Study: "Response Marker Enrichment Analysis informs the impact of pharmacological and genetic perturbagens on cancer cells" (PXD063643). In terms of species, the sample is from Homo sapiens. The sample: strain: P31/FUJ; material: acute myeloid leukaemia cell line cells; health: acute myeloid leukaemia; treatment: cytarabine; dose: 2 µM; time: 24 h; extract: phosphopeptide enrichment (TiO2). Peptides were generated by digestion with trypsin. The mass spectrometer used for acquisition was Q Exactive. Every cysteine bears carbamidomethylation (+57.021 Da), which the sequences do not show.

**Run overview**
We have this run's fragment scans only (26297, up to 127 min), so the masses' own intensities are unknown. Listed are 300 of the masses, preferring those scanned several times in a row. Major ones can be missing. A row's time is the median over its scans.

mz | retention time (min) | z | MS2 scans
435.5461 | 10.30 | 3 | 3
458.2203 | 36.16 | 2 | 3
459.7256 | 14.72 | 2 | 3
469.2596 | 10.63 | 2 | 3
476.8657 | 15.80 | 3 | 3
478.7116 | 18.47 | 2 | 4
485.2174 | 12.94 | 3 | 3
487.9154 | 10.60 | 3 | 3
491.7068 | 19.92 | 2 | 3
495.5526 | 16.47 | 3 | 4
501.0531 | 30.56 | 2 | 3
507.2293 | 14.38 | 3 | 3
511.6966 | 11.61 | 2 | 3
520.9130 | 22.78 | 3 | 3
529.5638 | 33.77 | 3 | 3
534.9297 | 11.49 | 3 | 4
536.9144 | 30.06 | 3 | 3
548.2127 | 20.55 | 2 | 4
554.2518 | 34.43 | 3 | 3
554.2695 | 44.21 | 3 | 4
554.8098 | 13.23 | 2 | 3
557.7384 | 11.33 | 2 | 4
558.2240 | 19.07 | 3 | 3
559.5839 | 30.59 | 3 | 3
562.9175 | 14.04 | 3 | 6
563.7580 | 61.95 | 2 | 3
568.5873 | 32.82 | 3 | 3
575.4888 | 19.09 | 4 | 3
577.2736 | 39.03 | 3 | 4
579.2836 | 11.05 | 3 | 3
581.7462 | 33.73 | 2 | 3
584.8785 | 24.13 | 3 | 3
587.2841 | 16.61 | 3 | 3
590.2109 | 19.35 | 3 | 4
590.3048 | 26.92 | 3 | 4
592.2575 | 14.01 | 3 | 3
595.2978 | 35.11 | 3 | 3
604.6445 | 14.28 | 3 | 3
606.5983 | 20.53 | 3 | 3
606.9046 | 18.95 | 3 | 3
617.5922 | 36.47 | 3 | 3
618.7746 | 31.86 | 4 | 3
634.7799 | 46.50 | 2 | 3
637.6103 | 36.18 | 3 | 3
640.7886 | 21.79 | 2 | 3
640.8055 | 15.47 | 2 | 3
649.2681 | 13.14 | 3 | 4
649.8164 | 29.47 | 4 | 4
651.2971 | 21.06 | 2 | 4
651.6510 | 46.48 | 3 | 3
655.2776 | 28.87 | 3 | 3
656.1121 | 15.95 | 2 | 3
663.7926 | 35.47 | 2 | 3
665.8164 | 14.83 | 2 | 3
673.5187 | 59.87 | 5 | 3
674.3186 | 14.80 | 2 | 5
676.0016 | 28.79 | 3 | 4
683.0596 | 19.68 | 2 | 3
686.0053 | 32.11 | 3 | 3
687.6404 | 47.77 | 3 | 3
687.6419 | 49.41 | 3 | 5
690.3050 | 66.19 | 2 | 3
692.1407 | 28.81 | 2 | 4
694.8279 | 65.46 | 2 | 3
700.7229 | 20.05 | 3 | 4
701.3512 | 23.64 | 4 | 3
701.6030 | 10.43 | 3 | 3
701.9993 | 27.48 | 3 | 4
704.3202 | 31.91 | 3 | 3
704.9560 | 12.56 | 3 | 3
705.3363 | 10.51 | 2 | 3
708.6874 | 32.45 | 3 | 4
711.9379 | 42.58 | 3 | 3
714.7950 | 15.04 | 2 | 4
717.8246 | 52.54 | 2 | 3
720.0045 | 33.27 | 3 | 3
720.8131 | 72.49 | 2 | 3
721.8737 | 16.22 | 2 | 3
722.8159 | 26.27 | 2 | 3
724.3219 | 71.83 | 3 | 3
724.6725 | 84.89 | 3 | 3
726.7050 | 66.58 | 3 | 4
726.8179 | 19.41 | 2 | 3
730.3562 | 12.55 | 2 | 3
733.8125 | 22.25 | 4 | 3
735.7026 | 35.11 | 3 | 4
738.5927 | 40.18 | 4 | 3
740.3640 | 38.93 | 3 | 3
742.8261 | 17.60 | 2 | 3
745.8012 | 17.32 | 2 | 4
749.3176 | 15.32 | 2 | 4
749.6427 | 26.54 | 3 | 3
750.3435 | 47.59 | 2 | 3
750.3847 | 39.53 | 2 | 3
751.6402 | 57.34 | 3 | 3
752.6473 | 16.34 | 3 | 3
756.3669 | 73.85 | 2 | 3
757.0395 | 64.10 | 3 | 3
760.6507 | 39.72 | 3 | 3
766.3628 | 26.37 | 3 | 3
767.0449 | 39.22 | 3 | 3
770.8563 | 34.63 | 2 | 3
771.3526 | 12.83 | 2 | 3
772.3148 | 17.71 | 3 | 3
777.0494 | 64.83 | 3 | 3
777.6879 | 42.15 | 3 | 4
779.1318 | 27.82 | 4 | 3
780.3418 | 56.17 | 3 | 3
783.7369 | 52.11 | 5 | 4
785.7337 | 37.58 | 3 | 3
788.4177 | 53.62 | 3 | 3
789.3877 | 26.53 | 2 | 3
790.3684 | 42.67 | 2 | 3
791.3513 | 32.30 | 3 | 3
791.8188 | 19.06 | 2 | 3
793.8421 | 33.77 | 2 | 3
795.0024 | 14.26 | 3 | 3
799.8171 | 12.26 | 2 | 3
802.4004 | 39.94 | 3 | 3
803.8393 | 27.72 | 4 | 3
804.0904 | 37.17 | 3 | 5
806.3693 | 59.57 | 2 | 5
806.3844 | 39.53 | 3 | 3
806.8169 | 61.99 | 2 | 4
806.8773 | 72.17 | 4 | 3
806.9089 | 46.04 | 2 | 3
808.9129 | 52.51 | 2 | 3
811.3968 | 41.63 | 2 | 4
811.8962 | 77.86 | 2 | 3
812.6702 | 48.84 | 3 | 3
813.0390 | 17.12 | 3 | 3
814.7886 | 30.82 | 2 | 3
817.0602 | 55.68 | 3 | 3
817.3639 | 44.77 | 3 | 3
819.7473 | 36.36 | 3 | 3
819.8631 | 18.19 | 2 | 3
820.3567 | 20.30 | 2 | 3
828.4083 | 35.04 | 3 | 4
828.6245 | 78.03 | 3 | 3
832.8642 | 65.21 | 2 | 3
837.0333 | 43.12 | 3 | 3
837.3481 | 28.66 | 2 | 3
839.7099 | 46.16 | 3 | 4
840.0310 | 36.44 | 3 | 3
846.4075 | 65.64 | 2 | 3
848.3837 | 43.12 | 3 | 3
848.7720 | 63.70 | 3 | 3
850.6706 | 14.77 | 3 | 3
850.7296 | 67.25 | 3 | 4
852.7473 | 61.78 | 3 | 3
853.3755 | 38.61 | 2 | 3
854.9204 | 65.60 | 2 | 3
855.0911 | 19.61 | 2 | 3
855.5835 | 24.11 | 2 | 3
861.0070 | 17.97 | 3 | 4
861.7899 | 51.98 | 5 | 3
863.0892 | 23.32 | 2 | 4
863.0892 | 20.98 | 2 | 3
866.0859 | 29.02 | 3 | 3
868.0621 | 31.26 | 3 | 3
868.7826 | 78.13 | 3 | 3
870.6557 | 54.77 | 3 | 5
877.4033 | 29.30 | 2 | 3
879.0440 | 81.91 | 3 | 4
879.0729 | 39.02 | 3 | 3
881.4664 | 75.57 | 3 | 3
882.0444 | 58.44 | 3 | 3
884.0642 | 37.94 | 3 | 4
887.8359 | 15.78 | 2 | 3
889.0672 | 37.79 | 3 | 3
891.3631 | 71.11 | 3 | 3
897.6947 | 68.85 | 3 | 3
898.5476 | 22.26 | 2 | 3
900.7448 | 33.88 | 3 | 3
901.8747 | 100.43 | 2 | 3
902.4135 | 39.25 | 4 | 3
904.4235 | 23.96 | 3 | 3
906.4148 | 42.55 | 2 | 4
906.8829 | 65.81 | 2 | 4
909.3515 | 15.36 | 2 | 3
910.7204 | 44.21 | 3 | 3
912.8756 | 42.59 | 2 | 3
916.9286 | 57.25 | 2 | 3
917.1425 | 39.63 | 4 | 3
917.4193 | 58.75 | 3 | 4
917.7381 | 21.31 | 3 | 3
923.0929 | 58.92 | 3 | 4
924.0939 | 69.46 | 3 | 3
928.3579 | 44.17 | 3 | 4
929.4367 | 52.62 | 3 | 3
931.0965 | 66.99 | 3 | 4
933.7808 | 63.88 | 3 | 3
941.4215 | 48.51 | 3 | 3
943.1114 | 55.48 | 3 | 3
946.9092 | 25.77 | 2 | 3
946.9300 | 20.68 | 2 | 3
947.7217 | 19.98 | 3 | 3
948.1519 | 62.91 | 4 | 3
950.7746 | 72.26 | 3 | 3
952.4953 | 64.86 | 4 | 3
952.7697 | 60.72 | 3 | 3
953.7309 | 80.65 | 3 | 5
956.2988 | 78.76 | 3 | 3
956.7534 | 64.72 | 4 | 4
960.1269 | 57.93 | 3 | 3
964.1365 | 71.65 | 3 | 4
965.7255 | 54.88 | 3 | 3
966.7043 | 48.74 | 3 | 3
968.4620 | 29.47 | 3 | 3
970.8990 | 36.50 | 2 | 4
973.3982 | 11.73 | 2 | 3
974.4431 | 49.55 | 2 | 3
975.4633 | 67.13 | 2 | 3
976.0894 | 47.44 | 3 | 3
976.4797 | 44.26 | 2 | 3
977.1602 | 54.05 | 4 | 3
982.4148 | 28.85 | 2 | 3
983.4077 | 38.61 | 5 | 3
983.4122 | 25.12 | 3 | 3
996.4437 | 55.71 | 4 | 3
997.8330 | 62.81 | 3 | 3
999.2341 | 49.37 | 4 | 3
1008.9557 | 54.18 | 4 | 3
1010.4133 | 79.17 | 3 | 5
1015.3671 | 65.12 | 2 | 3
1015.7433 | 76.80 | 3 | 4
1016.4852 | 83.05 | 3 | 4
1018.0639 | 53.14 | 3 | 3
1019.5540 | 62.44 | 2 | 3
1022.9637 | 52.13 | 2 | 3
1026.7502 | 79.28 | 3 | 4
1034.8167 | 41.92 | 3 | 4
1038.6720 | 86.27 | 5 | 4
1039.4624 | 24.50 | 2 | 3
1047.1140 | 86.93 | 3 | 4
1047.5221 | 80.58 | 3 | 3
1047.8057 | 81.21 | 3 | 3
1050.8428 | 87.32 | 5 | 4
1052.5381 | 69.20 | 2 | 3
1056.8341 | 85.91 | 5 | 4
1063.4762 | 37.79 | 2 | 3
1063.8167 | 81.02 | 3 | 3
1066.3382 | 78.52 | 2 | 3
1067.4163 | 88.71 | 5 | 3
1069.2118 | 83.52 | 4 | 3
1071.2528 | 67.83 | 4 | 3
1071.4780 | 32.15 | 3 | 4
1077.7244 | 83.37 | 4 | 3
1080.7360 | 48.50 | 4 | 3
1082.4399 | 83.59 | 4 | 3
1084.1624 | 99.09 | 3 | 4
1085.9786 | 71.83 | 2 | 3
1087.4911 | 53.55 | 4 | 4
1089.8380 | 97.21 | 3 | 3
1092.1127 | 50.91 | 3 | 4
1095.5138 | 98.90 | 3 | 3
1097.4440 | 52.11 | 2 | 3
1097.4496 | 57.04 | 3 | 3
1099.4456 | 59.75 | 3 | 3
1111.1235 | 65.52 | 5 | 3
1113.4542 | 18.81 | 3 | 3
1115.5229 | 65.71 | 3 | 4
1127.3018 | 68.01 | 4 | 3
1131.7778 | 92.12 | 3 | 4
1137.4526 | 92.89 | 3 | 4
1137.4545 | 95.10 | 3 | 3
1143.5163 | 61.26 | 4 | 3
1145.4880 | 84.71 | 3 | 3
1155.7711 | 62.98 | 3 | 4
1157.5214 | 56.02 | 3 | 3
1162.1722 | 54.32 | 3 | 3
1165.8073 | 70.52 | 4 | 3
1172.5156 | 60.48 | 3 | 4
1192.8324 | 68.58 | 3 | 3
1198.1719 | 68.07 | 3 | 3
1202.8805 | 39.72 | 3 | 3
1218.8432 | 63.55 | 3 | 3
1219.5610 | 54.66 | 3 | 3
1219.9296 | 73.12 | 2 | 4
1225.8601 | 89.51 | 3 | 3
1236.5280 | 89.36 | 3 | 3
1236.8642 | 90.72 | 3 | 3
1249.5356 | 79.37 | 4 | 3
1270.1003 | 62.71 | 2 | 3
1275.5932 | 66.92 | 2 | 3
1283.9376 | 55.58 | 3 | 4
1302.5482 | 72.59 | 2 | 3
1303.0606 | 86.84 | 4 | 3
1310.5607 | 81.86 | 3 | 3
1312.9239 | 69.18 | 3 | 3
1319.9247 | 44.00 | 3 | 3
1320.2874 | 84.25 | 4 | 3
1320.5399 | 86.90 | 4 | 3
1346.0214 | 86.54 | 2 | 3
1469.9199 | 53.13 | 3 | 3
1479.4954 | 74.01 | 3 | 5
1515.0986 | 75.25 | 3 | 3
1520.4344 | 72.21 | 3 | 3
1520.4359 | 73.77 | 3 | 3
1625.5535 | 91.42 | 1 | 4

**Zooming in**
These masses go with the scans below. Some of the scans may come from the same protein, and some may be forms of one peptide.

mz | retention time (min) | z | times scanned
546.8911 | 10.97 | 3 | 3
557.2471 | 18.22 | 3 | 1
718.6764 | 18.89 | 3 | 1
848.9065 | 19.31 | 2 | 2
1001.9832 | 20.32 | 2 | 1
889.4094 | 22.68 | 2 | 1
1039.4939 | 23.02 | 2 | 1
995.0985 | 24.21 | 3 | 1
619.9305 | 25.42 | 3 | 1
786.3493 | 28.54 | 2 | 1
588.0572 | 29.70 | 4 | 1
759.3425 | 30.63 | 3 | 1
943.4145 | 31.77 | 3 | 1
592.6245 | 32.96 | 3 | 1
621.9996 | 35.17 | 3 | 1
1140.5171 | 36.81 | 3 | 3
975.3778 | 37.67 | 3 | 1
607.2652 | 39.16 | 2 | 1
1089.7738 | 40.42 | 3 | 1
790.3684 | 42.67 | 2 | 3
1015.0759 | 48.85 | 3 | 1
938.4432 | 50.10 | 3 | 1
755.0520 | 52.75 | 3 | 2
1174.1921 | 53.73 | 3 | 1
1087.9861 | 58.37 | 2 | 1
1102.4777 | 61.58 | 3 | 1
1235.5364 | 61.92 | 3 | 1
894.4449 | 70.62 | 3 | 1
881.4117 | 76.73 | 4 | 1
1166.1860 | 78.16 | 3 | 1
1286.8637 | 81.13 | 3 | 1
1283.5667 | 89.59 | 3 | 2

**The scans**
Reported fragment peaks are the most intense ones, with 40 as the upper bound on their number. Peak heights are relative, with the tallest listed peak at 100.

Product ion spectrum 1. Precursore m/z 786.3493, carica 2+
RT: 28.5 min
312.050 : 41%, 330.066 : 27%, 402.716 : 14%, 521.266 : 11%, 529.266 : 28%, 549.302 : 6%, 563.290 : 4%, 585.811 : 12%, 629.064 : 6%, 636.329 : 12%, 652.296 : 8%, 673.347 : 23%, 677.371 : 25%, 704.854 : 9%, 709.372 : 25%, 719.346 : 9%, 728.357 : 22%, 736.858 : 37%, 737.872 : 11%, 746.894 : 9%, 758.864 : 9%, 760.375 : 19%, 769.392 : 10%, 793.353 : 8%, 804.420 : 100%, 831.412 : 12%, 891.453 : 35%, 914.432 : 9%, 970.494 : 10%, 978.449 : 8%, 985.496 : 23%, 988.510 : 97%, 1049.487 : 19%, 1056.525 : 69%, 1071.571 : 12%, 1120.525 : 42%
Peak annotations: {"y(5)": 549.302, "y(6) +S": 636.329, "y(8) +PA": 804.420, "y(8)++": 402.716, "y(9) +S": 891.453, "y(10) +P": 988.510, "y(10)-H2O": 970.494, "y(11)-H3PO4++": 529.266, "y(12)-H3PO4++": 585.811}
Rank 1: ESSLS[Phospho]PSPASSISSR
Estimated confidence: firm, 99%
Not ruled out: none in contention

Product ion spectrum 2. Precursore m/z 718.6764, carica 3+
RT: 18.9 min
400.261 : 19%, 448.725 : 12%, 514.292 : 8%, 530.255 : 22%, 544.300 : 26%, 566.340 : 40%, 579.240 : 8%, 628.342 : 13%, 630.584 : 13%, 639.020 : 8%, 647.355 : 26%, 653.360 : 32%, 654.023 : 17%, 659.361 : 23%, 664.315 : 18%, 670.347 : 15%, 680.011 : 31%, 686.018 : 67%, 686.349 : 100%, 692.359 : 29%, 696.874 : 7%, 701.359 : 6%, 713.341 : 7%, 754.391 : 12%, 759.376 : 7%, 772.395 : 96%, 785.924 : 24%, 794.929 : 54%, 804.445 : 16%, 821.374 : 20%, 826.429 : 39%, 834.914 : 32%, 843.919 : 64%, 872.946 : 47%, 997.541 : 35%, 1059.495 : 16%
Peak annotations: {"y(3) +PKR": 400.261, "y(5) +PS[Phospho]": 664.315, "y(9)++": 579.240, "b(7)": 701.359, "b(8) +A": 772.395, "b(10) +PK": 997.541, "y(5)-H3PO4": 566.340, "y(9)-H3PO4": 1059.495, "y(9)-H3PO4++": 530.255, "y(15)-H3PO4++": 843.919, "b(8)-H2O": 754.391, "precursor-H3PO4+++": 686.018, "internal-PKPFSA": 628.342, "precursor-H3PO4+++ iso1": 686.349}
Rank 1: SGPKPFSAPKPQTS[Phospho]PS[Phospho]PKR
Estimated confidence: fair, 75%
Not ruled out: SGPKPFSAPKPQT[Phospho]SPS[Phospho]PKR - speculative, 15%
Same sequence; the site is what is uncertain.

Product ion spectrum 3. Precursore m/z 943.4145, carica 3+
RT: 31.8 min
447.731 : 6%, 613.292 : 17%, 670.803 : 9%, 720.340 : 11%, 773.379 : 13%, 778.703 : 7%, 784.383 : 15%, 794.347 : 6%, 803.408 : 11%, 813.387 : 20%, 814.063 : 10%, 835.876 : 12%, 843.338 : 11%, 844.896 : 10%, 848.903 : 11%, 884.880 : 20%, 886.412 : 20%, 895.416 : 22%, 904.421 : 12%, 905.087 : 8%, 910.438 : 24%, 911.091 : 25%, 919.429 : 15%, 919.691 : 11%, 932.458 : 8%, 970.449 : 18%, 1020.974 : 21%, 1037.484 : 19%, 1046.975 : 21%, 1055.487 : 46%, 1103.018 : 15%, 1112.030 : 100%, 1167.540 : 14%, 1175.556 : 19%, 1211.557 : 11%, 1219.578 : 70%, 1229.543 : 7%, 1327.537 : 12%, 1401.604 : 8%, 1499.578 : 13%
Peak annotations: {"y(10)++": 613.292, "y(11)++ +D": 670.803, "y(12)++ +V": 720.340, "y(13)++ +K": 784.383, "y(14)++ +E": 848.903, "y(16)++ +NE": 970.449, "y(17)++ +T": 1020.974, "b(22)++": 1327.537, "y(15)-H2O++": 904.421, "y(18)-H3PO4++": 1055.487, "y(19)-H3PO4++": 1112.030, "y(21)-H3PO4++": 1219.578}
Rank 1: YESQLS[Phospho]TNEEKVDTDDRTEGYLR
Estimated confidence: good, 95%
Not ruled out: none in contention

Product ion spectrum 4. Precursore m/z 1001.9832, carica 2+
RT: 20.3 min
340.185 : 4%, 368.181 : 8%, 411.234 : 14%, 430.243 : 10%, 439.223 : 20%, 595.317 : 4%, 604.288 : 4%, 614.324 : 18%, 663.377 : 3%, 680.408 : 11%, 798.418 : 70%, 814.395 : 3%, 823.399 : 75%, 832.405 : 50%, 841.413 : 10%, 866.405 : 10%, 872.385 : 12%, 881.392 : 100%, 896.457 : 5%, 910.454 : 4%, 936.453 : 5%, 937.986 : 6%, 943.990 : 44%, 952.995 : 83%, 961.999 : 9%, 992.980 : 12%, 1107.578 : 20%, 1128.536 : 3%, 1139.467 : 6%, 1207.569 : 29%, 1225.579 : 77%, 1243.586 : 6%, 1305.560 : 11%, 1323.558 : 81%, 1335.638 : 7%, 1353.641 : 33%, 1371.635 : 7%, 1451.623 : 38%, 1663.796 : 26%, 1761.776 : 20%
Peak annotations: {"y(4)": 430.243, "y(6) +PS": 614.324, "y(8) +PS": 798.418, "y(11) +SSS[Phospho]": 1139.467, "y(13) +PS": 1323.558, "y(15) +GA": 1451.623, "y(19)": 1761.776, "y(19)++": 881.392, "b(8)": 680.408, "y(12)-H3PO4": 1128.536, "y(13)-H3PO4": 1225.579, "y(13)-H2O": 1305.560, "y(15)-H3PO4": 1353.641, "y(19)-H3PO4": 1663.796, "y(19)-H3PO4++": 832.405, "y(19)-H2O++": 872.385, "y(20)-H3PO4++": 896.457, "b(8)-NH3": 663.377, "b(13)-H3PO4": 1107.578, "b(15)-H2O": 1371.635, "precursor-H3PO4++": 952.995, "precursor-H2O++": 992.980}
Rank 1: LKPGGVGAPSSSS[Phospho]PSPSPSAR
Estimated confidence: fair, 75%
Not ruled out: LKPGGVGAPSSS[Phospho]SPSPSPSAR - speculative, 10%; LKPGGVGAPSS[Phospho]SSPSPSPSAR - speculative, 5%
Same sequence; the site is what is uncertain.

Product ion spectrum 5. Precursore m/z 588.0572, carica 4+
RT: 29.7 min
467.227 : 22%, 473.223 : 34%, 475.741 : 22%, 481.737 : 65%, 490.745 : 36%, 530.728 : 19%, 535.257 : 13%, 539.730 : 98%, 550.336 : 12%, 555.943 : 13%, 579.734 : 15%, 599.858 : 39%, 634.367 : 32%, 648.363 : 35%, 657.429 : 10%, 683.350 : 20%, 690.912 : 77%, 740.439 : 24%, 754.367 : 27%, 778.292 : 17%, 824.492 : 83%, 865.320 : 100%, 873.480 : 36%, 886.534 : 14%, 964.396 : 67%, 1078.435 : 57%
Peak annotations: {"y(6)": 657.429, "y(8) +TQ": 886.534, "y(11)++ +PSK": 599.858, "y(16)++": 873.480, "y(12)-H3PO4++": 634.367, "y(13)-H3PO4++": 690.912, "y(16)-H3PO4++": 824.492}
Rank 1: GTDTQTPAVLS[Phospho]PSKTQATLKPK
Estimated confidence: good, 90%
Not ruled out: none in contention

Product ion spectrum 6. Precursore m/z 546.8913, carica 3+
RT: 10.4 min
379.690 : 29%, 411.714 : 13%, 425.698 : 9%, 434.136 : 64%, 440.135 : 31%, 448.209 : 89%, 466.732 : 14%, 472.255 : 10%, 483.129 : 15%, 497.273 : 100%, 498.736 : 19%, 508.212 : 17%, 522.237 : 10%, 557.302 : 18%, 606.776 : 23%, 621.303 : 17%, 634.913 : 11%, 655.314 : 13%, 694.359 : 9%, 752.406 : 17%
Peak annotations: {"y(4)": 522.237, "y(5) +V": 621.303, "y(6)++ +H": 379.690, "y(7)++ +H": 448.209, "y(8)++ +T": 498.736, "y(10)++ +TD": 606.776, "y(5)-CH4SO": 557.302, "y(6)-CH4SO": 694.359}
Rank 1: S[Phospho]TSATDTHHVEM[Oxidation]AR
Estimated confidence: speculative, 35%
Not ruled out: STS[Phospho]ATDTHHVEM[Oxidation]AR - speculative, 30%; ST[Phospho]SATDTHHVEM[Oxidation]AR - speculative, 25%
Same sequence; the site is what is uncertain.

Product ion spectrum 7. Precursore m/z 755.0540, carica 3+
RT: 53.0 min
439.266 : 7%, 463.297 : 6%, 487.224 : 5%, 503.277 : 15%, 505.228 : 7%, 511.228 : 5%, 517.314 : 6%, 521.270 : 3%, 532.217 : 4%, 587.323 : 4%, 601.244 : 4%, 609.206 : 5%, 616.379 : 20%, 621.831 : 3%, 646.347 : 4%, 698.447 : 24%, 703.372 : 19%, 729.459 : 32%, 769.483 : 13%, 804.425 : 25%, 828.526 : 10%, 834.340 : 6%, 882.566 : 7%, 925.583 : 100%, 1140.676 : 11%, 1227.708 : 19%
Peak annotations: {"y(5)": 616.379, "y(6) +L": 729.459, "y(7) +V": 828.526, "y(8) +P": 925.583, "y(8)++": 463.297, "y(10) +SQ": 1140.676, "y(11) +S": 1227.708, "internal-PGS[Phospho]PL": 532.217}
Rank 1: FAQSAPGS[Phospho]PLSSQPVLITVQR
Estimated confidence: fair, 65%
Not ruled out: FAQS[Phospho]APGSPLSSQPVLITVQR - speculative, 25%
Same sequence; the site is what is uncertain.

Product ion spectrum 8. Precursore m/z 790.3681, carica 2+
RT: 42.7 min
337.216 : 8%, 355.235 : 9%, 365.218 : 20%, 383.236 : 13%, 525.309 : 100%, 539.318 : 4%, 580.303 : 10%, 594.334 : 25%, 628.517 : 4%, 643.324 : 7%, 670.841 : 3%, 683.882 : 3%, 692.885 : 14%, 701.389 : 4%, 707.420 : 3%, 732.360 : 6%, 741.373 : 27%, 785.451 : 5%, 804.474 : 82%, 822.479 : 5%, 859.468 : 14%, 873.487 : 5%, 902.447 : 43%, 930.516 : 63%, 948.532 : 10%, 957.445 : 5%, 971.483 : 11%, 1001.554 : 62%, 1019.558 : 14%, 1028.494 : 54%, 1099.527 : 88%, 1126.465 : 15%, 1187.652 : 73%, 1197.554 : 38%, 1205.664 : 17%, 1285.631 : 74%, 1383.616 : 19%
Peak annotations: {"y(8)": 957.445, "y(9) +A": 1028.494, "y(11) +KE": 1285.631, "y(11)++": 643.324, "y(8)-H3PO4": 859.468, "y(9)-H3PO4": 930.516, "y(11)-H3PO4": 1187.652, "y(11)-H3PO4++": 594.334, "b(5)-H3PO4": 525.309, "precursor-H3PO4++": 741.373}
Rank 1: IT[Phospho]KEAGSVS[Phospho]LRMK
Estimated confidence: tentative, 40%
Not ruled out: IT[Phospho]KEAGS[Phospho]VSLRMK - speculative, 20%
Same sequence; the site is what is uncertain.

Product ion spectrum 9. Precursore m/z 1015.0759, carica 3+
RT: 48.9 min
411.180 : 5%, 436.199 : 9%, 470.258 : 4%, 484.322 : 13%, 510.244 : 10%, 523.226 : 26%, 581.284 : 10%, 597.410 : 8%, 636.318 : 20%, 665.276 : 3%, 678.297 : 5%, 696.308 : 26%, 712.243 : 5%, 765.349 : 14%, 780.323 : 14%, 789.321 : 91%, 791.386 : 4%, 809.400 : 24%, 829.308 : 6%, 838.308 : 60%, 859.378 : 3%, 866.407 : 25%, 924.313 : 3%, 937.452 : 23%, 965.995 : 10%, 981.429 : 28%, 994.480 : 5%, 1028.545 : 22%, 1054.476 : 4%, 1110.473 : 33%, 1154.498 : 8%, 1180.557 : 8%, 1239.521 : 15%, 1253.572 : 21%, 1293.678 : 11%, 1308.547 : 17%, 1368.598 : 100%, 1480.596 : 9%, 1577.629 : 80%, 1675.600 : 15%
Peak annotations: {"y(3) +CTR": 436.199, "y(4) +S": 523.226, "y(5) +L": 636.318, "y(6) +E": 765.349, "y(7) +T": 866.407, "y(8) +D": 981.429, "y(9) +E": 1110.473, "y(10) +E": 1239.521, "y(14)": 1675.600, "y(14)++": 838.308, "b(3) +HSW": 411.180, "b(4) +V": 510.244, "b(5) +A": 581.284, "b(6) +D": 696.308, "b(7) +I": 809.400, "b(8) +Q": 937.452, "b(9) +G": 994.480, "b(10) +C": 1154.498, "b(11) +V": 1253.572, "b(12) +D": 1368.598, "y(11)-H3PO4": 1308.547, "y(13)-H3PO4": 1480.596, "y(14)-H3PO4": 1577.629, "y(14)-H3PO4++": 789.321, "y(14)-H2O++": 829.308, "b(6)-H2O": 678.297, "b(7)-H2O": 791.386}
Rank 1: HSWVADIQGCVDPGDS[Phospho]EEDTELSCTR
Estimated confidence: firm, 99%
Not ruled out: none in contention

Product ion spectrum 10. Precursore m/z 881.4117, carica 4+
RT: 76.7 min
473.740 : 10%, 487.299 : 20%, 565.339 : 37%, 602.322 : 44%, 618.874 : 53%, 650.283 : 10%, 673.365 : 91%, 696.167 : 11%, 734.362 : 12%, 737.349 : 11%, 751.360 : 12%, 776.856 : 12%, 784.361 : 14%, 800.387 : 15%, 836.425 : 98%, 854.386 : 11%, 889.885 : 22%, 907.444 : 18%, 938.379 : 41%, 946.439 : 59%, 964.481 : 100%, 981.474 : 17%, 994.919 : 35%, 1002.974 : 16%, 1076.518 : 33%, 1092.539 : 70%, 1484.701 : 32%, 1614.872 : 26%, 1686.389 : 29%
Peak annotations: {"y(5)": 487.299, "y(6) +D": 602.322, "y(7) +A": 673.365, "y(8) +Y": 836.425, "y(9) +Q": 964.481, "y(10) +Q": 1092.539, "b(8)": 751.360, "b(17)++": 938.379, "b(18)++ +I": 994.919, "y(9)-H2O++": 473.740}
Rank 1: APDPEGLARPVS[Phospho]PDS[Phospho]PEIISELQQYADVAAAR
Estimated confidence: good, 85%
Not ruled out: none in contention

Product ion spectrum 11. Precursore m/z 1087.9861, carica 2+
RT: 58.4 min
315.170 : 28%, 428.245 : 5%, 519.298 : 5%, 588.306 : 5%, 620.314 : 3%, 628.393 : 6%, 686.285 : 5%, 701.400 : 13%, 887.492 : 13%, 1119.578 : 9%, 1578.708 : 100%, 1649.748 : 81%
Peak annotations: {"y(5)": 519.298, "y(6) +S[Phospho]": 686.285, "b(3) +NSL": 315.170, "b(4) +L": 428.245, "y(6)-H3PO4": 588.306, "y(7)-H3PO4": 701.400, "y(9)-H3PO4": 887.492, "y(11)-H3PO4": 1119.578, "y(16)-H3PO4": 1578.708, "y(17)-H3PO4": 1649.748}
Rank 1: NSLLAGGDDDTMSVIS[Phospho]GISSR
Estimated confidence: tentative, 50%
Not ruled out: NSLLAGGDDDTMSVISGIS[Phospho]SR - speculative, 20%; NSLLAGGDDDTMSVISGISS[Phospho]R - speculative, 20%
Same sequence; the site is what is uncertain.

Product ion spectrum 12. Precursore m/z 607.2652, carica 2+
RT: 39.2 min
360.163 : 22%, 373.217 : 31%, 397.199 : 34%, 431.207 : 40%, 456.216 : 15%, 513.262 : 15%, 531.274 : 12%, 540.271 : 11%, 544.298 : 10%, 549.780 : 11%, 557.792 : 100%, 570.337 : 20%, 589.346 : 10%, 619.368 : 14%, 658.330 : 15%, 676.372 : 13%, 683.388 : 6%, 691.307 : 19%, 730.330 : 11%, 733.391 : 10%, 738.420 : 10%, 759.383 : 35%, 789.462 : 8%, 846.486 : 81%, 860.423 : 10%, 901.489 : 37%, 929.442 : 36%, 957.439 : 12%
Peak annotations: {"y(3) +GHF": 360.163, "y(4) +A": 431.207, "y(5) +I": 544.298, "y(6) +N": 658.330, "y(7) +T": 759.383, "y(8) +T": 860.423, "y(9)-H3PO4": 929.442}
Rank 1: SVS[Phospho]TTNIAGHF
Estimated confidence: tentative, 55%
Not ruled out: S[Phospho]VSTTNIAGHF - tentative, 40%
Same sequence; the site is what is uncertain.

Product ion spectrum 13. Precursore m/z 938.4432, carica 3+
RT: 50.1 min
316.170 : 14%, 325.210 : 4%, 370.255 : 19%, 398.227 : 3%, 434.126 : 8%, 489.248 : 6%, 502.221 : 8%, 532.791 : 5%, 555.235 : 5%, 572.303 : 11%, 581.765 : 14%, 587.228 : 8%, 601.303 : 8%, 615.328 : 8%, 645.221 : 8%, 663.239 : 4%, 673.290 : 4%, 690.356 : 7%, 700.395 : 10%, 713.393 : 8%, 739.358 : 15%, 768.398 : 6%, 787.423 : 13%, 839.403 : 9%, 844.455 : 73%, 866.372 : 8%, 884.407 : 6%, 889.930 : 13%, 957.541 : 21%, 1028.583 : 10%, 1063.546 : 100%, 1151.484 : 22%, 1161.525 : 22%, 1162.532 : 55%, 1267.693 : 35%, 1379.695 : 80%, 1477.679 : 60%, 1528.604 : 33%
Peak annotations: {"y(8)": 700.395, "y(9) +S": 787.423, "y(10) +G": 844.455, "y(11) +L": 957.541, "y(12) +A": 1028.583, "y(15) +PAA": 1267.693, "b(6)": 663.239, "b(6)-H2O": 645.221, "b(11)-H3PO4": 1151.484, "b(14)-H2O": 1528.604}
Rank 1: TENGTCPS[Phospho]PPQPLSPAAALGSGSAAAVPK
Estimated confidence: tentative, 60%
Not ruled out: TENGTCPSPPQPLS[Phospho]PAAALGSGSAAAVPK - speculative, 30%
Same sequence; the site is what is uncertain.

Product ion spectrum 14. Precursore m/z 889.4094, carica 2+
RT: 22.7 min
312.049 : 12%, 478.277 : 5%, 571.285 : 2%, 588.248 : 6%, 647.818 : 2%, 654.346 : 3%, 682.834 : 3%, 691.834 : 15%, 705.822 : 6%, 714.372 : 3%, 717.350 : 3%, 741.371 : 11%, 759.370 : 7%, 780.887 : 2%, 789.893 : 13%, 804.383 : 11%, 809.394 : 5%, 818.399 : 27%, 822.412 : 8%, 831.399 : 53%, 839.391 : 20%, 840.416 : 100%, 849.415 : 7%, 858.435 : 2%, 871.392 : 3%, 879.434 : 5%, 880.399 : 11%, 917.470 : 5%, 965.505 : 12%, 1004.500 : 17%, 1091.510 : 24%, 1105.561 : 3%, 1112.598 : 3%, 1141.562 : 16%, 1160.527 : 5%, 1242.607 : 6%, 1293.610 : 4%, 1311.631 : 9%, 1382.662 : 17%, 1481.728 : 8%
Peak annotations: {"y(7)": 717.350, "y(8) +S": 804.383, "y(9) +I": 917.470, "y(10) +S": 1004.500, "y(11) +H": 1141.562, "y(11)++": 571.285, "y(12) +T": 1242.607, "y(13)-H3PO4": 1311.631, "y(14)-H3PO4": 1382.662, "y(14)-H3PO4++": 691.834, "y(15)-H3PO4": 1481.728, "y(15)-H3PO4++": 741.371, "y(16)-H3PO4++": 789.893, "precursor-H3PO4++": 840.416, "precursor-H2O++": 880.399}
Rank 1: TPVAS[Phospho]THSISSAATPDR
Estimated confidence: good, 95%
Not ruled out: none in contention

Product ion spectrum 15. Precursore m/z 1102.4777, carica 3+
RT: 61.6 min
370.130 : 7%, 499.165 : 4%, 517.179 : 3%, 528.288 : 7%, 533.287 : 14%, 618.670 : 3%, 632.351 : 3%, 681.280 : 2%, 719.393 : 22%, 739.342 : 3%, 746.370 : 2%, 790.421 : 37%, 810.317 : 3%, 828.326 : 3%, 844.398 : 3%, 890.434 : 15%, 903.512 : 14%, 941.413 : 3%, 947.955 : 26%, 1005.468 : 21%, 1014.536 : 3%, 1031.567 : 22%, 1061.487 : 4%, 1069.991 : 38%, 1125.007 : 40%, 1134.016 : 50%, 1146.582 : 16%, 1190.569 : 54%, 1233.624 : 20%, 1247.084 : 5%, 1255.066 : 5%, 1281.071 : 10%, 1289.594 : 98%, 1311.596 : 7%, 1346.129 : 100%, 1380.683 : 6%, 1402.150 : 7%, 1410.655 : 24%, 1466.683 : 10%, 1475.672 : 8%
Peak annotations: {"y(5)": 533.287, "y(6) +V": 632.351, "y(7) +S": 719.393, "y(8) +A": 790.421, "y(9) +L": 903.512, "y(10) +Q": 1031.567, "y(11) +D": 1146.582, "y(12) +S": 1233.624, "y(13) +F": 1380.683, "y(16)++ +RDQ": 890.434, "y(17)++ +D": 947.955, "y(18)++ +D": 1005.468, "y(19)++ +E": 1069.991, "y(20)++ +Q": 1134.016, "y(21)++ +L": 1190.569, "y(22)++ +E": 1255.066, "b(4)": 517.179, "y(10)-NH3": 1014.536, "y(14)-NH3++": 746.370, "y(19)-NH3++": 1061.487, "y(20)-H2O++": 1125.007, "y(23)-H3PO4++": 1289.594, "y(24)-H3PO4++": 1346.129, "y(25)-H3PO4++": 1410.655, "b(3)-H2O": 370.130, "b(4)-H2O": 499.165, "b(7)-H3PO4": 828.326, "b(8)-H3PO4": 941.413}
Rank 1: EEEEIS[Phospho]ELQEDDRDQFSDQLASVGMLGR
Estimated confidence: firm, 99%
Not ruled out: none in contention

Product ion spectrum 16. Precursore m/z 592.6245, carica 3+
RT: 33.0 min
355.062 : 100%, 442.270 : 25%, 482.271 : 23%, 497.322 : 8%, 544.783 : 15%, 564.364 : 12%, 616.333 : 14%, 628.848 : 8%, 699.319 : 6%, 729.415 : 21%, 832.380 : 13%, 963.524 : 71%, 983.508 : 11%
Peak annotations: {"y(4)": 442.270, "y(6) +SS": 616.333, "y(7) +L": 729.415, "y(9) +PH": 963.524, "y(9)++": 482.271}
Rank 1: LGSSS[Phospho]TSIPHLSSPPTK
Estimated confidence: speculative, 20%
Not ruled out: LGS[Phospho]SSTSIPHLSSPPTK - speculative, 20%; LGSS[Phospho]STSIPHLSSPPTK - speculative, 20%; LGSSSTS[Phospho]IPHLSSPPTK - speculative, 15%
Same sequence; the site is what is uncertain.

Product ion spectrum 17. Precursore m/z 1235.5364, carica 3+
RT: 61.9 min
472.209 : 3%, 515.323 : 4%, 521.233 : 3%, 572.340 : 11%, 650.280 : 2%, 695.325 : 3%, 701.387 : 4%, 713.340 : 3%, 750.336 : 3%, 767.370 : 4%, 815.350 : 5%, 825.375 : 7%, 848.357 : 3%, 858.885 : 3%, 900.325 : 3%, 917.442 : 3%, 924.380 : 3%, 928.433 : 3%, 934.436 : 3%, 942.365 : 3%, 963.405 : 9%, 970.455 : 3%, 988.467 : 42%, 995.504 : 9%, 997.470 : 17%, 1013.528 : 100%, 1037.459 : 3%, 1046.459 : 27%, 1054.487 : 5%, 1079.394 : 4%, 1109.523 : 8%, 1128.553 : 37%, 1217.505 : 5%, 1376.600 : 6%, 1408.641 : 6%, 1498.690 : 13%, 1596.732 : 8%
Peak annotations: {"y(5)": 515.323, "y(6) +G": 572.340, "y(7) +E": 701.387, "y(10) +PSQ": 1013.528, "y(11) +D": 1128.553, "y(13) +S[Phospho]L": 1408.641, "y(16)++ +GPS": 825.375, "y(20)++": 1046.459, "b(8)": 815.350, "b(9) +L": 928.433, "y(10)-H2O": 995.504, "y(20)-H3PO4++": 997.470, "y(20)-H2O++": 1037.459, "internal-PSTGE": 472.209}
Rank 1: EVDPSTGELQS[Phospho]LQM[Oxidation]PESEGPSS[Phospho]LDPSQEGPTGLK at M+2
Estimated confidence: fair, 65%
Not ruled out: EVDPSTGELQS[Phospho]LQM[Oxidation]PESEGPS[Phospho]SLDPSQEGPTGLK at M+2 - speculative, 15%
Same sequence; the site is what is uncertain.

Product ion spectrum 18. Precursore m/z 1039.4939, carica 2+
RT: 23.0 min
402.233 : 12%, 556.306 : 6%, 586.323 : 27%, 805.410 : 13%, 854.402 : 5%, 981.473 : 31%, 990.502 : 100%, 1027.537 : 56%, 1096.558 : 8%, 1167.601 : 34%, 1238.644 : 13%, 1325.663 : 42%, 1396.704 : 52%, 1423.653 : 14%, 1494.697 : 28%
Peak annotations: {"y(4)": 402.233, "y(6) +PS": 586.323, "y(10)": 1027.537, "y(14)": 1423.653, "y(15) +A": 1494.697, "y(18)++ +GGV": 854.402, "y(11)-H3PO4": 1096.558, "y(12)-H3PO4": 1167.601, "y(13)-H3PO4": 1238.644, "y(14)-H3PO4": 1325.663, "y(15)-H3PO4": 1396.704, "y(18)-H3PO4++": 805.410, "precursor-H3PO4++": 990.502}
Rank 1: AALDGGVASAAS[Phospho]PESKPSPGTK
Estimated confidence: good, 90%
Not ruled out: none in contention

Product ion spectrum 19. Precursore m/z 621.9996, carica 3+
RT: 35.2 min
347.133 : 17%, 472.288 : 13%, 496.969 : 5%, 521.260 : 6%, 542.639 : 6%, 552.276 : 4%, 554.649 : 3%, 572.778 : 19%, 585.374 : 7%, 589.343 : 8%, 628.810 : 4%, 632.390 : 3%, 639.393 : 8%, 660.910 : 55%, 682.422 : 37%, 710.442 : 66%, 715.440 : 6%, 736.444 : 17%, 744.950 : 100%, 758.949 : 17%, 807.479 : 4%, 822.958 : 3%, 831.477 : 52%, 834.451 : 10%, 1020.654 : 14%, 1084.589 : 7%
Peak annotations: {"y(4)": 472.288, "y(5) +L": 585.374, "y(6) +P": 682.422, "y(9) +PLK": 1020.654, "y(11)++ +SR": 632.390, "y(12)++ +G": 660.910, "y(13)++ +V": 710.442, "y(14)-H3PO4++": 744.950, "b(3)-H3PO4": 347.133, "b(10)-H3PO4": 1084.589, "precursor-H3PO4+++": 589.343}
Rank 1: NYS[Phospho]VGSRPLKPLSPLR
Estimated confidence: firm, 99%
Not ruled out: none in contention

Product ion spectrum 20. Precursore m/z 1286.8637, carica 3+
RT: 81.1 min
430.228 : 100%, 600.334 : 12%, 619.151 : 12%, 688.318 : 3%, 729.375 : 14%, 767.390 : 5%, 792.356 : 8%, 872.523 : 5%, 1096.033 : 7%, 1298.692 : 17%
Peak annotations: {"y(4)": 430.228, "y(6) +GI": 600.334, "y(7) +E": 729.375, "b(7)": 688.318}
Rank 1: SSGDVLETFNFLENADDS[Phospho]DEDEENDM[Oxidation]IEGIPEGK at M+2
Estimated confidence: speculative, 30%
Not ruled out: SSGDVLET[Phospho]FNFLENADDSDEDEENDM[Oxidation]IEGIPEGK at M+2 - speculative, 15%; SS[Phospho]GDVLETFNFLENADDSDEDEENDM[Oxidation]IEGIPEGK at M+2 - speculative, 5%; S[Phospho]SGDVLETFNFLENADDSDEDEENDM[Oxidation]IEGIPEGK at M+2 - speculative, 5%
Same sequence; the site is what is uncertain.

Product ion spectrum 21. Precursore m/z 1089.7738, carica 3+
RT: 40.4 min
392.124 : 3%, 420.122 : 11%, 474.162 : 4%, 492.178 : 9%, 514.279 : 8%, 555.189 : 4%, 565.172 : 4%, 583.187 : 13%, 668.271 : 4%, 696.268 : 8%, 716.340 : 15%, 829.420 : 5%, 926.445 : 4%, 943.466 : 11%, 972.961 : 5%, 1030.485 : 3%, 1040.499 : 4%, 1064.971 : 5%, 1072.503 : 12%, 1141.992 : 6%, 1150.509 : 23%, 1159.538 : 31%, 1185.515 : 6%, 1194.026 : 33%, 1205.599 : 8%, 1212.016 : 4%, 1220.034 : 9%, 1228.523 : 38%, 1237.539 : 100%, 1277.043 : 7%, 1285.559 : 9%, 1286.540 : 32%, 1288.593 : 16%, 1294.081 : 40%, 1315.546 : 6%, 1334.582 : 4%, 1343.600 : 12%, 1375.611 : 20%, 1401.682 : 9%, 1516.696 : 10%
Peak annotations: {"y(4)": 514.279, "y(6) +SD": 716.340, "y(7) +L": 829.420, "y(8) +N": 943.466, "y(9) +E": 1072.503, "y(10) +S": 1159.538, "y(11) +E": 1288.593, "y(12) +L": 1401.682, "y(13) +D": 1516.696, "y(17)++": 972.961, "y(18)++ +D": 1030.485, "y(23)++": 1286.540, "b(4)": 420.122, "b(5) +Y": 583.187, "b(6) +I": 696.268, "y(8)-NH3": 926.445, "y(19)-H3PO4++": 1064.971, "y(21)-H3PO4++": 1150.509, "y(22)-H3PO4++": 1194.026, "y(23)-H3PO4++": 1237.539, "y(24)-H3PO4++": 1294.081, "y(24)-NH3++": 1334.582, "y(25)-H3PO4++": 1375.611, "b(5)-H2O": 565.172, "a(4)": 392.124, "a(5)": 555.189, "a(6)": 668.271}
Rank 1: DSGCYISSGNS[Phospho]DNGKEDLESENLSDMVHK
Estimated confidence: good, 90%
Not ruled out: DSGCYISS[Phospho]GNSDNGKEDLESENLSDMVHK - speculative, 10%
Same sequence; the site is what is uncertain.

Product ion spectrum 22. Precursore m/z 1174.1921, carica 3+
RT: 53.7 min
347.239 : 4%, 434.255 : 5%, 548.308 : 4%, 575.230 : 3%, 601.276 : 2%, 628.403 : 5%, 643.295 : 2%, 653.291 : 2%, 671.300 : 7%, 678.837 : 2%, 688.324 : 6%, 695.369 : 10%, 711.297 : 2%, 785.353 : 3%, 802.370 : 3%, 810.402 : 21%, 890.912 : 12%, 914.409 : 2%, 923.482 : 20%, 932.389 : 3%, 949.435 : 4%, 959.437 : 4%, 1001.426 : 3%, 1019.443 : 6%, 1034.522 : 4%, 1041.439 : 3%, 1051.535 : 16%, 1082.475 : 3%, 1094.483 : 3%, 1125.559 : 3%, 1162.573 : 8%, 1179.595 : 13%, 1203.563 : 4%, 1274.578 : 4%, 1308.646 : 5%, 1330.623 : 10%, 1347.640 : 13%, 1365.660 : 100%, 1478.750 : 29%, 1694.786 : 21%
Peak annotations: {"y(4)": 434.255, "y(5) +N": 548.308, "y(6) +F": 695.369, "y(7) +D": 810.402, "y(8) +L": 923.482, "y(9) +Q": 1051.535, "y(10) +Q": 1179.595, "y(11) +E": 1308.646, "y(12) +G": 1365.660, "y(13) +I": 1478.750, "b(7)": 688.324, "b(8) +N": 802.370, "b(9) +F": 949.435, "y(9)-NH3": 1034.522, "y(10)-NH3": 1162.573, "y(12)-H2O": 1347.640, "b(7)-NH3": 671.300, "b(8)-NH3": 785.353}
Rank 1: SNSTGQINFS[Phospho]PGDNQAQSEIGEQQLDFNSTVK
Estimated confidence: tentative, 50%
Not ruled out: SNSTGQINFSPGDNQAQS[Phospho]EIGEQQLDFNSTVK - tentative, 40%
Same sequence; the site is what is uncertain.

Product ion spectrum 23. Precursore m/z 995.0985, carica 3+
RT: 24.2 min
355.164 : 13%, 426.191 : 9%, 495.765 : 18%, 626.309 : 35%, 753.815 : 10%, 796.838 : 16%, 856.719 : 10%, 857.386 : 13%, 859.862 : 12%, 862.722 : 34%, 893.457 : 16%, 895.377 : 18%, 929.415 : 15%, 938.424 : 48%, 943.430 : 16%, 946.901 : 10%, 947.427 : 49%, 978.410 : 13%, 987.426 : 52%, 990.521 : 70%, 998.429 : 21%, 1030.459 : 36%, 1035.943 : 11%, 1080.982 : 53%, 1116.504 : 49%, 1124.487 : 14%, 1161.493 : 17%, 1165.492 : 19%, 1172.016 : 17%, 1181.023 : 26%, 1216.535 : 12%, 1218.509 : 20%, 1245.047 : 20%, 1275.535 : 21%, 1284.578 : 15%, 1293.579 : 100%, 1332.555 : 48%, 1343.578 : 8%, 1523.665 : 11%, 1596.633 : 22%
Peak annotations: {"y(5)": 626.309, "y(9)": 990.521, "y(9)++": 495.765, "y(19)++": 1035.943, "y(22)++ +ATS": 1165.492, "y(26)+++": 895.377, "y(18)-H3PO4++": 943.430, "y(20)-H3PO4++": 1030.459, "y(22)-H3PO4++": 1116.504, "y(23)-H3PO4++": 1181.023, "y(24)-H3PO4++": 1216.535, "y(25)-H3PO4++": 1245.047, "y(26)-H3PO4++": 1293.579, "internal-AEPG": 355.164}
Rank 1: VAEPGAEATSSTGEESGS[Phospho]EHPPAVPMHNK
Estimated confidence: tentative, 45%
Not ruled out: VAEPGAEATSSTGEES[Phospho]GSEHPPAVPMHNK - speculative, 30%; VAEPGAEATSST[Phospho]GEESGSEHPPAVPMHNK - speculative, 10%
Same sequence; the site is what is uncertain.

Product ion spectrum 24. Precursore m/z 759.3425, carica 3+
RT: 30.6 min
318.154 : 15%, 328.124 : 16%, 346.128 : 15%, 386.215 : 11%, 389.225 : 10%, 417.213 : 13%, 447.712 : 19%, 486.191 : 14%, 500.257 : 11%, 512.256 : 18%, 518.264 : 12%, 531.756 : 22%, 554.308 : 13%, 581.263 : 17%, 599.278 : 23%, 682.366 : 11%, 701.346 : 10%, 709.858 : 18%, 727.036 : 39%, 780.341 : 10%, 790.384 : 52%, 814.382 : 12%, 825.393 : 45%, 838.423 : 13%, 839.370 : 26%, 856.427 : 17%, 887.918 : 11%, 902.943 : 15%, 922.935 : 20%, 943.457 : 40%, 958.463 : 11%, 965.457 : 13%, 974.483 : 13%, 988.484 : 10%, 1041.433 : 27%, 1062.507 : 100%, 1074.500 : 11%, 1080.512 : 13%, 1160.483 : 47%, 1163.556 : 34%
Peak annotations: {"y(8)": 825.393, "y(11) +PAS[Phospho]": 1160.483, "y(16)++": 839.370, "b(4)": 486.191, "b(5) +L": 599.278, "y(9)-H3PO4++": 447.712, "y(10)-H3PO4": 965.457, "y(11)-H3PO4": 1062.507, "y(11)-H3PO4++": 531.756, "y(12)-H3PO4": 1163.556, "y(16)-H3PO4++": 790.384, "b(5)-H2O": 581.263, "internal-PYGV": 417.213}
Rank 1: DQQNLPYGVTPAS[Phospho]PSGHSQGR
Estimated confidence: good, 90%
Not ruled out: none in contention

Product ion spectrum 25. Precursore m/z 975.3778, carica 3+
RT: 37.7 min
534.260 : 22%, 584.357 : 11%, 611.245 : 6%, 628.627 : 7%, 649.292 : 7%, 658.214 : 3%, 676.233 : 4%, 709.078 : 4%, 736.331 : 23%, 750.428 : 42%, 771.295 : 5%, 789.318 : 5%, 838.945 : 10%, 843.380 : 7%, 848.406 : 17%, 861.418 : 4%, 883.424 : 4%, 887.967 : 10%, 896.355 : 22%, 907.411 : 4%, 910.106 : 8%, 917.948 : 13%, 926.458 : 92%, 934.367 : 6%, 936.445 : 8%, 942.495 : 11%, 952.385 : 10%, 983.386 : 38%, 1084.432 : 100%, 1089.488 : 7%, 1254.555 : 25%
Peak annotations: {"y(5)": 534.260, "y(6) +D": 649.292, "y(7) +S": 736.331, "y(8) +C": 896.355, "y(9) +S": 983.386, "y(10) +T": 1084.432, "y(12) +GI": 1254.555, "b(7)-H3PO4": 676.233, "b(8)-H3PO4": 789.318, "b(9)-H3PO4": 952.385}
Rank 1: ASDSMDS[Phospho]LYSGQSSSSGITSCSDGTSNR
Estimated confidence: speculative, 15%
Not ruled out: ASDS[Phospho]MDSLYSGQSSSSGITSCSDGTSNR - speculative, 10%; AS[Phospho]DSMDSLYSGQSSSSGITSCSDGTSNR - speculative, 10%; ASDSMDSLYSGQSS[Phospho]SSGITSCSDGTSNR - speculative, 10%
Same sequence; the site is what is uncertain.

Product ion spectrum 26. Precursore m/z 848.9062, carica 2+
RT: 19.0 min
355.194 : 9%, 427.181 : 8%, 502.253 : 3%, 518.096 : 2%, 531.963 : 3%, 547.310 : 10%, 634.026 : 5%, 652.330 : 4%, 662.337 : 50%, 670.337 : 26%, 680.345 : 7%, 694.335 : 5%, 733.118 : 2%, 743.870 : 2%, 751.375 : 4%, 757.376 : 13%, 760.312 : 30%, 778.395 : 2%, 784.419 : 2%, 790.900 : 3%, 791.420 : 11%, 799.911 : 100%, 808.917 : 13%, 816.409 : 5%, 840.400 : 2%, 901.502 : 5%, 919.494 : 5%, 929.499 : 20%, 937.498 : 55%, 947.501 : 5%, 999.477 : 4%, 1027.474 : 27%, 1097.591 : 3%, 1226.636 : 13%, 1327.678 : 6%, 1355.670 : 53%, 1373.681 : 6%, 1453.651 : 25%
Peak annotations: {"y(4)": 502.253, "y(6) +PA": 670.337, "y(9) +PGL": 937.498, "b(6)": 760.312, "b(9) +PGL": 1027.474, "b(13)": 1453.651, "y(3)-H2O": 355.194, "y(6)-H2O": 652.330, "y(9)-H2O": 919.494, "b(5)-H3PO4": 547.310, "b(6)-H3PO4": 662.337, "b(8)-H3PO4": 816.409, "b(9)-H3PO4": 929.499, "b(11)-H3PO4": 1097.591, "b(12)-H3PO4": 1226.636, "b(13)-H3PO4": 1355.670, "a(9)": 999.477, "precursor-H3PO4++": 799.911, "precursor-NH3++": 840.400, "internal-PAEE": 427.181}
Rank 1: IHRAS[Phospho]DPGLPAEEPK
Estimated confidence: firm, 99%
Not ruled out: none in contention

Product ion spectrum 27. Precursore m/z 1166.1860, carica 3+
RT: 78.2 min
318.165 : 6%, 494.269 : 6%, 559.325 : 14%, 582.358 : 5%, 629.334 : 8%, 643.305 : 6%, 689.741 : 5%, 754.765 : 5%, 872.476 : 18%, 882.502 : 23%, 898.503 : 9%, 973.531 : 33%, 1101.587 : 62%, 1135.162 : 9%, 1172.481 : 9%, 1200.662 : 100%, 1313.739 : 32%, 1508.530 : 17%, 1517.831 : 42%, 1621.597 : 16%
Peak annotations: {"y(5)": 559.325, "y(8) +AEI": 872.476, "y(9) +T": 973.531, "y(10) +Q": 1101.587, "y(11) +V": 1200.662, "y(12) +I": 1313.739, "y(14) +GF": 1517.831, "b(12)++": 689.741}
Rank 1: APGPRDT[Phospho]DDDEEEPDPYGFIVQTAEIAEIAR
Estimated confidence: good, 85%
Not ruled out: none in contention

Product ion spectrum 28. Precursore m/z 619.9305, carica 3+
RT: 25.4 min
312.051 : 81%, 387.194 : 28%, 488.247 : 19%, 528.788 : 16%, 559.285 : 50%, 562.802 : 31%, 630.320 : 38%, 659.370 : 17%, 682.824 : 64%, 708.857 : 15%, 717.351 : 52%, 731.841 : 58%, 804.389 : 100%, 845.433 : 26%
Peak annotations: {"y(3) +PDR": 387.194, "y(4) +T": 488.247, "y(5) +A": 559.285, "y(6) +A": 630.320, "y(7) +S": 717.351, "y(8) +S": 804.389}
Rank 1: T[Phospho]PVAS[Phospho]THSISSAATPDR
Estimated confidence: speculative, 30%
Not ruled out: T[Phospho]PVASTHS[Phospho]ISSAATPDR - speculative, 25%; T[Phospho]PVAST[Phospho]HSISSAATPDR - speculative, 20%; TPVAS[Phospho]THS[Phospho]ISSAATPDR - speculative, 5%
Same sequence; the site is what is uncertain.

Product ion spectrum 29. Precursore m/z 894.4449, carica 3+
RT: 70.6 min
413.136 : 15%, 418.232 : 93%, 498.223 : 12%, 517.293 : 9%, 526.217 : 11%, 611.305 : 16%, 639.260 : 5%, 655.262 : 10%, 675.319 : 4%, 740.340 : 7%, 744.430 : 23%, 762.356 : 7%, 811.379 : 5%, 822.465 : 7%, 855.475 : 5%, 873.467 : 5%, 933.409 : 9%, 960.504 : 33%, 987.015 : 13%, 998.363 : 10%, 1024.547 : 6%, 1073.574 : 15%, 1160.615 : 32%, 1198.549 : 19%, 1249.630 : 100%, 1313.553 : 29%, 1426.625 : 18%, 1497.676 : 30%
Peak annotations: {"y(4)": 418.232, "y(5) +V": 517.293, "y(8) +GGL": 744.430, "y(9) +E": 873.467, "y(10) +S": 960.504, "y(11) +L": 1073.574, "y(12) +S": 1160.615, "y(16)++": 822.465, "y(19)++ +EAE": 987.015, "b(5)-H3PO4": 498.223, "b(6)-H3PO4": 611.305, "b(7)-H3PO4": 740.340, "b(8)-H3PO4": 811.379}
Rank 1: IS[Phospho]DAELEAELEKLSLSEGGLVPSSK
Estimated confidence: firm, 99%
Not ruled out: none in contention

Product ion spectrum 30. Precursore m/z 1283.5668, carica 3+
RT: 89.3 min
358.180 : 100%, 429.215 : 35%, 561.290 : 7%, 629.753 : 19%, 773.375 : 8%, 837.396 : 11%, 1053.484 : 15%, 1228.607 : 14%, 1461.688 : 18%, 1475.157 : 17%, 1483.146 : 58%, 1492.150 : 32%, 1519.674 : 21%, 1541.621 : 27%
Peak annotations: {"y(5)": 561.290, "y(7) +FE": 837.396, "y(9) +TD": 1053.484, "b(3) +[Acetyl]-MIA": 358.180, "b(4) +A": 429.215, "b(11)": 1228.607, "y(26)-H3PO4++": 1492.150}
Rank 1: [Acetyl]-MIAAPEIPTDFNLLQESETHFS[Phospho]SDTDFEDIEGK
Estimated confidence: speculative, 15%
Not ruled out: [Acetyl]-MIAAPEIPTDFNLLQES[Phospho]ETHFSSDTDFEDIEGK - speculative, 15%; [Acetyl]-MIAAPEIPTDFNLLQESETHFSS[Phospho]DTDFEDIEGK - speculative, 10%; [Acetyl]-MIAAPEIPTDFNLLQESET[Phospho]HFSSDTDFEDIEGK - speculative, 10%
Same sequence; the site is what is uncertain.

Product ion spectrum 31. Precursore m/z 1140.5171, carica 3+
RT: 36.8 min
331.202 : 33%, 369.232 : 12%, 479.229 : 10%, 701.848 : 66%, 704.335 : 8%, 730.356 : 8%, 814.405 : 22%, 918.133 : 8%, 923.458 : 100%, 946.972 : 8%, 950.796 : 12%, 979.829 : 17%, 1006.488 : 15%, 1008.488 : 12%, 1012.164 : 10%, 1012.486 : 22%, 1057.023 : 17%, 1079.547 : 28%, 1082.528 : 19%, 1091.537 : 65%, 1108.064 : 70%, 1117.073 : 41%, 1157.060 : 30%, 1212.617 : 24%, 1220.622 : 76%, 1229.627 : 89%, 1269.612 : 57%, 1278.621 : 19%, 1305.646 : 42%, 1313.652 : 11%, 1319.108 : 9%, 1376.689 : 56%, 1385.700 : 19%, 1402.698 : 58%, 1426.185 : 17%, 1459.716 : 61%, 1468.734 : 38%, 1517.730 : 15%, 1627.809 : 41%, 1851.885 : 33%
Peak annotations: {"y(8)": 923.458, "y(10) +GV": 1079.547, "y(12) +PE": 1305.646, "y(13) +P": 1402.698, "y(13)++": 701.848, "y(14) +G": 1459.716, "y(14)++": 730.356, "y(16) +PA": 1627.809, "y(16)++": 814.405, "y(24)++": 1278.621, "y(19)-H3PO4++": 946.972, "y(22)-H3PO4++": 1117.073, "y(22)-H2O++": 1157.060, "y(24)-H3PO4++": 1229.627, "y(24)-H2O++": 1269.612, "y(28)-H3PO4++": 1385.700, "y(28)-NH3++": 1426.185, "y(30)-H3PO4++": 1517.730}
Rank 1: GTEPS[Phospho]PGGTPQPSRPVS[Phospho]PAGPPEGVPEEAQPPR
Estimated confidence: fair, 75%
Not ruled out: GTEPS[Phospho]PGGTPQPS[Phospho]RPVSPAGPPEGVPEEAQPPR - speculative, 10%
Same sequence; the site is what is uncertain.

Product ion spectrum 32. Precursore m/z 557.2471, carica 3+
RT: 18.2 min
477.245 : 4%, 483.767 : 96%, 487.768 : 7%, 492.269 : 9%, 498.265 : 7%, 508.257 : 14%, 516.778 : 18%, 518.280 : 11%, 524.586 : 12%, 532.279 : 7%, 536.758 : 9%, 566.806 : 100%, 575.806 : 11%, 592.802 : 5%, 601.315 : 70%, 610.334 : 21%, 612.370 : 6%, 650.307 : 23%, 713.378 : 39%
Peak annotations: {"y(6)": 713.378, "y(8)++ +PR": 483.767, "y(9)-H3PO4++": 518.280, "y(10)-H3PO4++": 566.806, "y(11)-H3PO4++": 650.307, "precursor-H3PO4+++": 524.586}
Rank 1: GSKS[Phospho]PS[Phospho]PRPNMPVR
Estimated confidence: good, 90%
Not ruled out: none in contention

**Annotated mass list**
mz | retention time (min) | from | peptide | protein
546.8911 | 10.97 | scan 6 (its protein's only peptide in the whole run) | S[Phospho]TSATDTHHVEM[Oxidation]AR (site uncertain) | BCKDK (rests on one peptide)
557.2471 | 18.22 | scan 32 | GSKS[Phospho]PS[Phospho]PRPNMPVR | YTHDC2
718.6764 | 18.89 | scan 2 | SGPKPFSAPKPQTS[Phospho]PS[Phospho]PKR (site uncertain) | CAP1
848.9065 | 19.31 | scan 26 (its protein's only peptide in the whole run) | IHRAS[Phospho]DPGLPAEEPK | CAD (rests on one peptide)
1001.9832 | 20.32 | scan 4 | LKPGGVGAPSSSS[Phospho]PSPSPSAR (site uncertain) | SYMPK
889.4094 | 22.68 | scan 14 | TPVAS[Phospho]THSISSAATPDR | MARK3
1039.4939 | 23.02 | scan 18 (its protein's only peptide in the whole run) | AALDGGVASAAS[Phospho]PESKPSPGTK | CRYBG1 (rests on one peptide)
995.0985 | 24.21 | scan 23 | VAEPGAEATSSTGEESGS[Phospho]EHPPAVPMHNK (site uncertain) | RRP1B
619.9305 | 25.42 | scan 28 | T[Phospho]PVAS[Phospho]THSISSAATPDR (only a guess) | MARK3, if the peptide is right
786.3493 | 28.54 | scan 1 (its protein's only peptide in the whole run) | ESSLS[Phospho]PSPASSISSR | NFATC3 (rests on one peptide)
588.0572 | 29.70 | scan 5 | GTDTQTPAVLS[Phospho]PSKTQATLKPK | NOP2
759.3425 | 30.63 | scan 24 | DQQNLPYGVTPAS[Phospho]PSGHSQGR | MARK2
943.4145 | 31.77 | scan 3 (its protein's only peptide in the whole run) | YESQLS[Phospho]TNEEKVDTDDRTEGYLR | SLC39A6 (rests on one peptide)
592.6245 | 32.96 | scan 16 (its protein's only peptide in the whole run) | LGSSS[Phospho]TSIPHLSSPPTK (only a guess) | TRPM7, if the peptide is right (rests on one peptide)
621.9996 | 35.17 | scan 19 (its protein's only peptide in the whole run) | NYS[Phospho]VGSRPLKPLSPLR | PFKFB2 (rests on one peptide)
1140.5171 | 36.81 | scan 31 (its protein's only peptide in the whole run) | GTEPS[Phospho]PGGTPQPSRPVS[Phospho]PAGPPEGVPEEAQPPR (site uncertain) | BCL7C (rests on one peptide)
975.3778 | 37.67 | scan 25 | ASDSMDS[Phospho]LYSGQSSSSGITSCSDGTSNR (only a guess) | SAMSN1, if the peptide is right
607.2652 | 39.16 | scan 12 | SVS[Phospho]TTNIAGHF (site uncertain) | ARHGEF2
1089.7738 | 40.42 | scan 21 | DSGCYISSGNS[Phospho]DNGKEDLESENLSDMVHK (site uncertain) | SAMSN1
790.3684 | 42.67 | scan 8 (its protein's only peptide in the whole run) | IT[Phospho]KEAGSVS[Phospho]LRMK (only a guess) | SPTAN1, if the peptide is right (rests on one peptide)
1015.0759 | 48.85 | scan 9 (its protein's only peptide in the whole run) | HSWVADIQGCVDPGDS[Phospho]EEDTELSCTR | SH2B2 (rests on one peptide)
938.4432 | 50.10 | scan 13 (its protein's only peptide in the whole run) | TENGTCPS[Phospho]PPQPLSPAAALGSGSAAAVPK (site uncertain) | FOXC1 (rests on one peptide)
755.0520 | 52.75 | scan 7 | FAQSAPGS[Phospho]PLSSQPVLITVQR (site uncertain) | FOXK2
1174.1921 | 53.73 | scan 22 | SNSTGQINFS[Phospho]PGDNQAQSEIGEQQLDFNSTVK (site uncertain) | RFX7
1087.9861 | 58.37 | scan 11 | NSLLAGGDDDTMSVIS[Phospho]GISSR (site uncertain) | STAG2
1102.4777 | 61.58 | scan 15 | EEEEIS[Phospho]ELQEDDRDQFSDQLASVGMLGR | XPO4
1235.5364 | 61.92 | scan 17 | EVDPSTGELQS[Phospho]LQM[Oxidation]PESEGPSS[Phospho]LDPSQEGPTGLK at M+2 (uncertain) | SQSTM1, if the peptide is right
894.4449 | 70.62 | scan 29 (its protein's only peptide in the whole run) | IS[Phospho]DAELEAELEKLSLSEGGLVPSSK | CHMP7 (rests on one peptide)
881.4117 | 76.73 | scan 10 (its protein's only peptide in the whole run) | APDPEGLARPVS[Phospho]PDS[Phospho]PEIISELQQYADVAAAR | RAD54L2 (rests on one peptide)
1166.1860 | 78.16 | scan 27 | APGPRDT[Phospho]DDDEEEPDPYGFIVQTAEIAEIAR | CEP170B
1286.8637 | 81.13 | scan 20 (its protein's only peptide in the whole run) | SSGDVLETFNFLENADDS[Phospho]DEDEENDM[Oxidation]IEGIPEGK at M+2 (only a guess) | STRN3, if the peptide is right (rests on one peptide)
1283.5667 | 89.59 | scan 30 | [Acetyl]-MIAAPEIPTDFNLLQESETHFS[Phospho]SDTDFEDIEGK (only a guess) | STAG2, if the peptide is right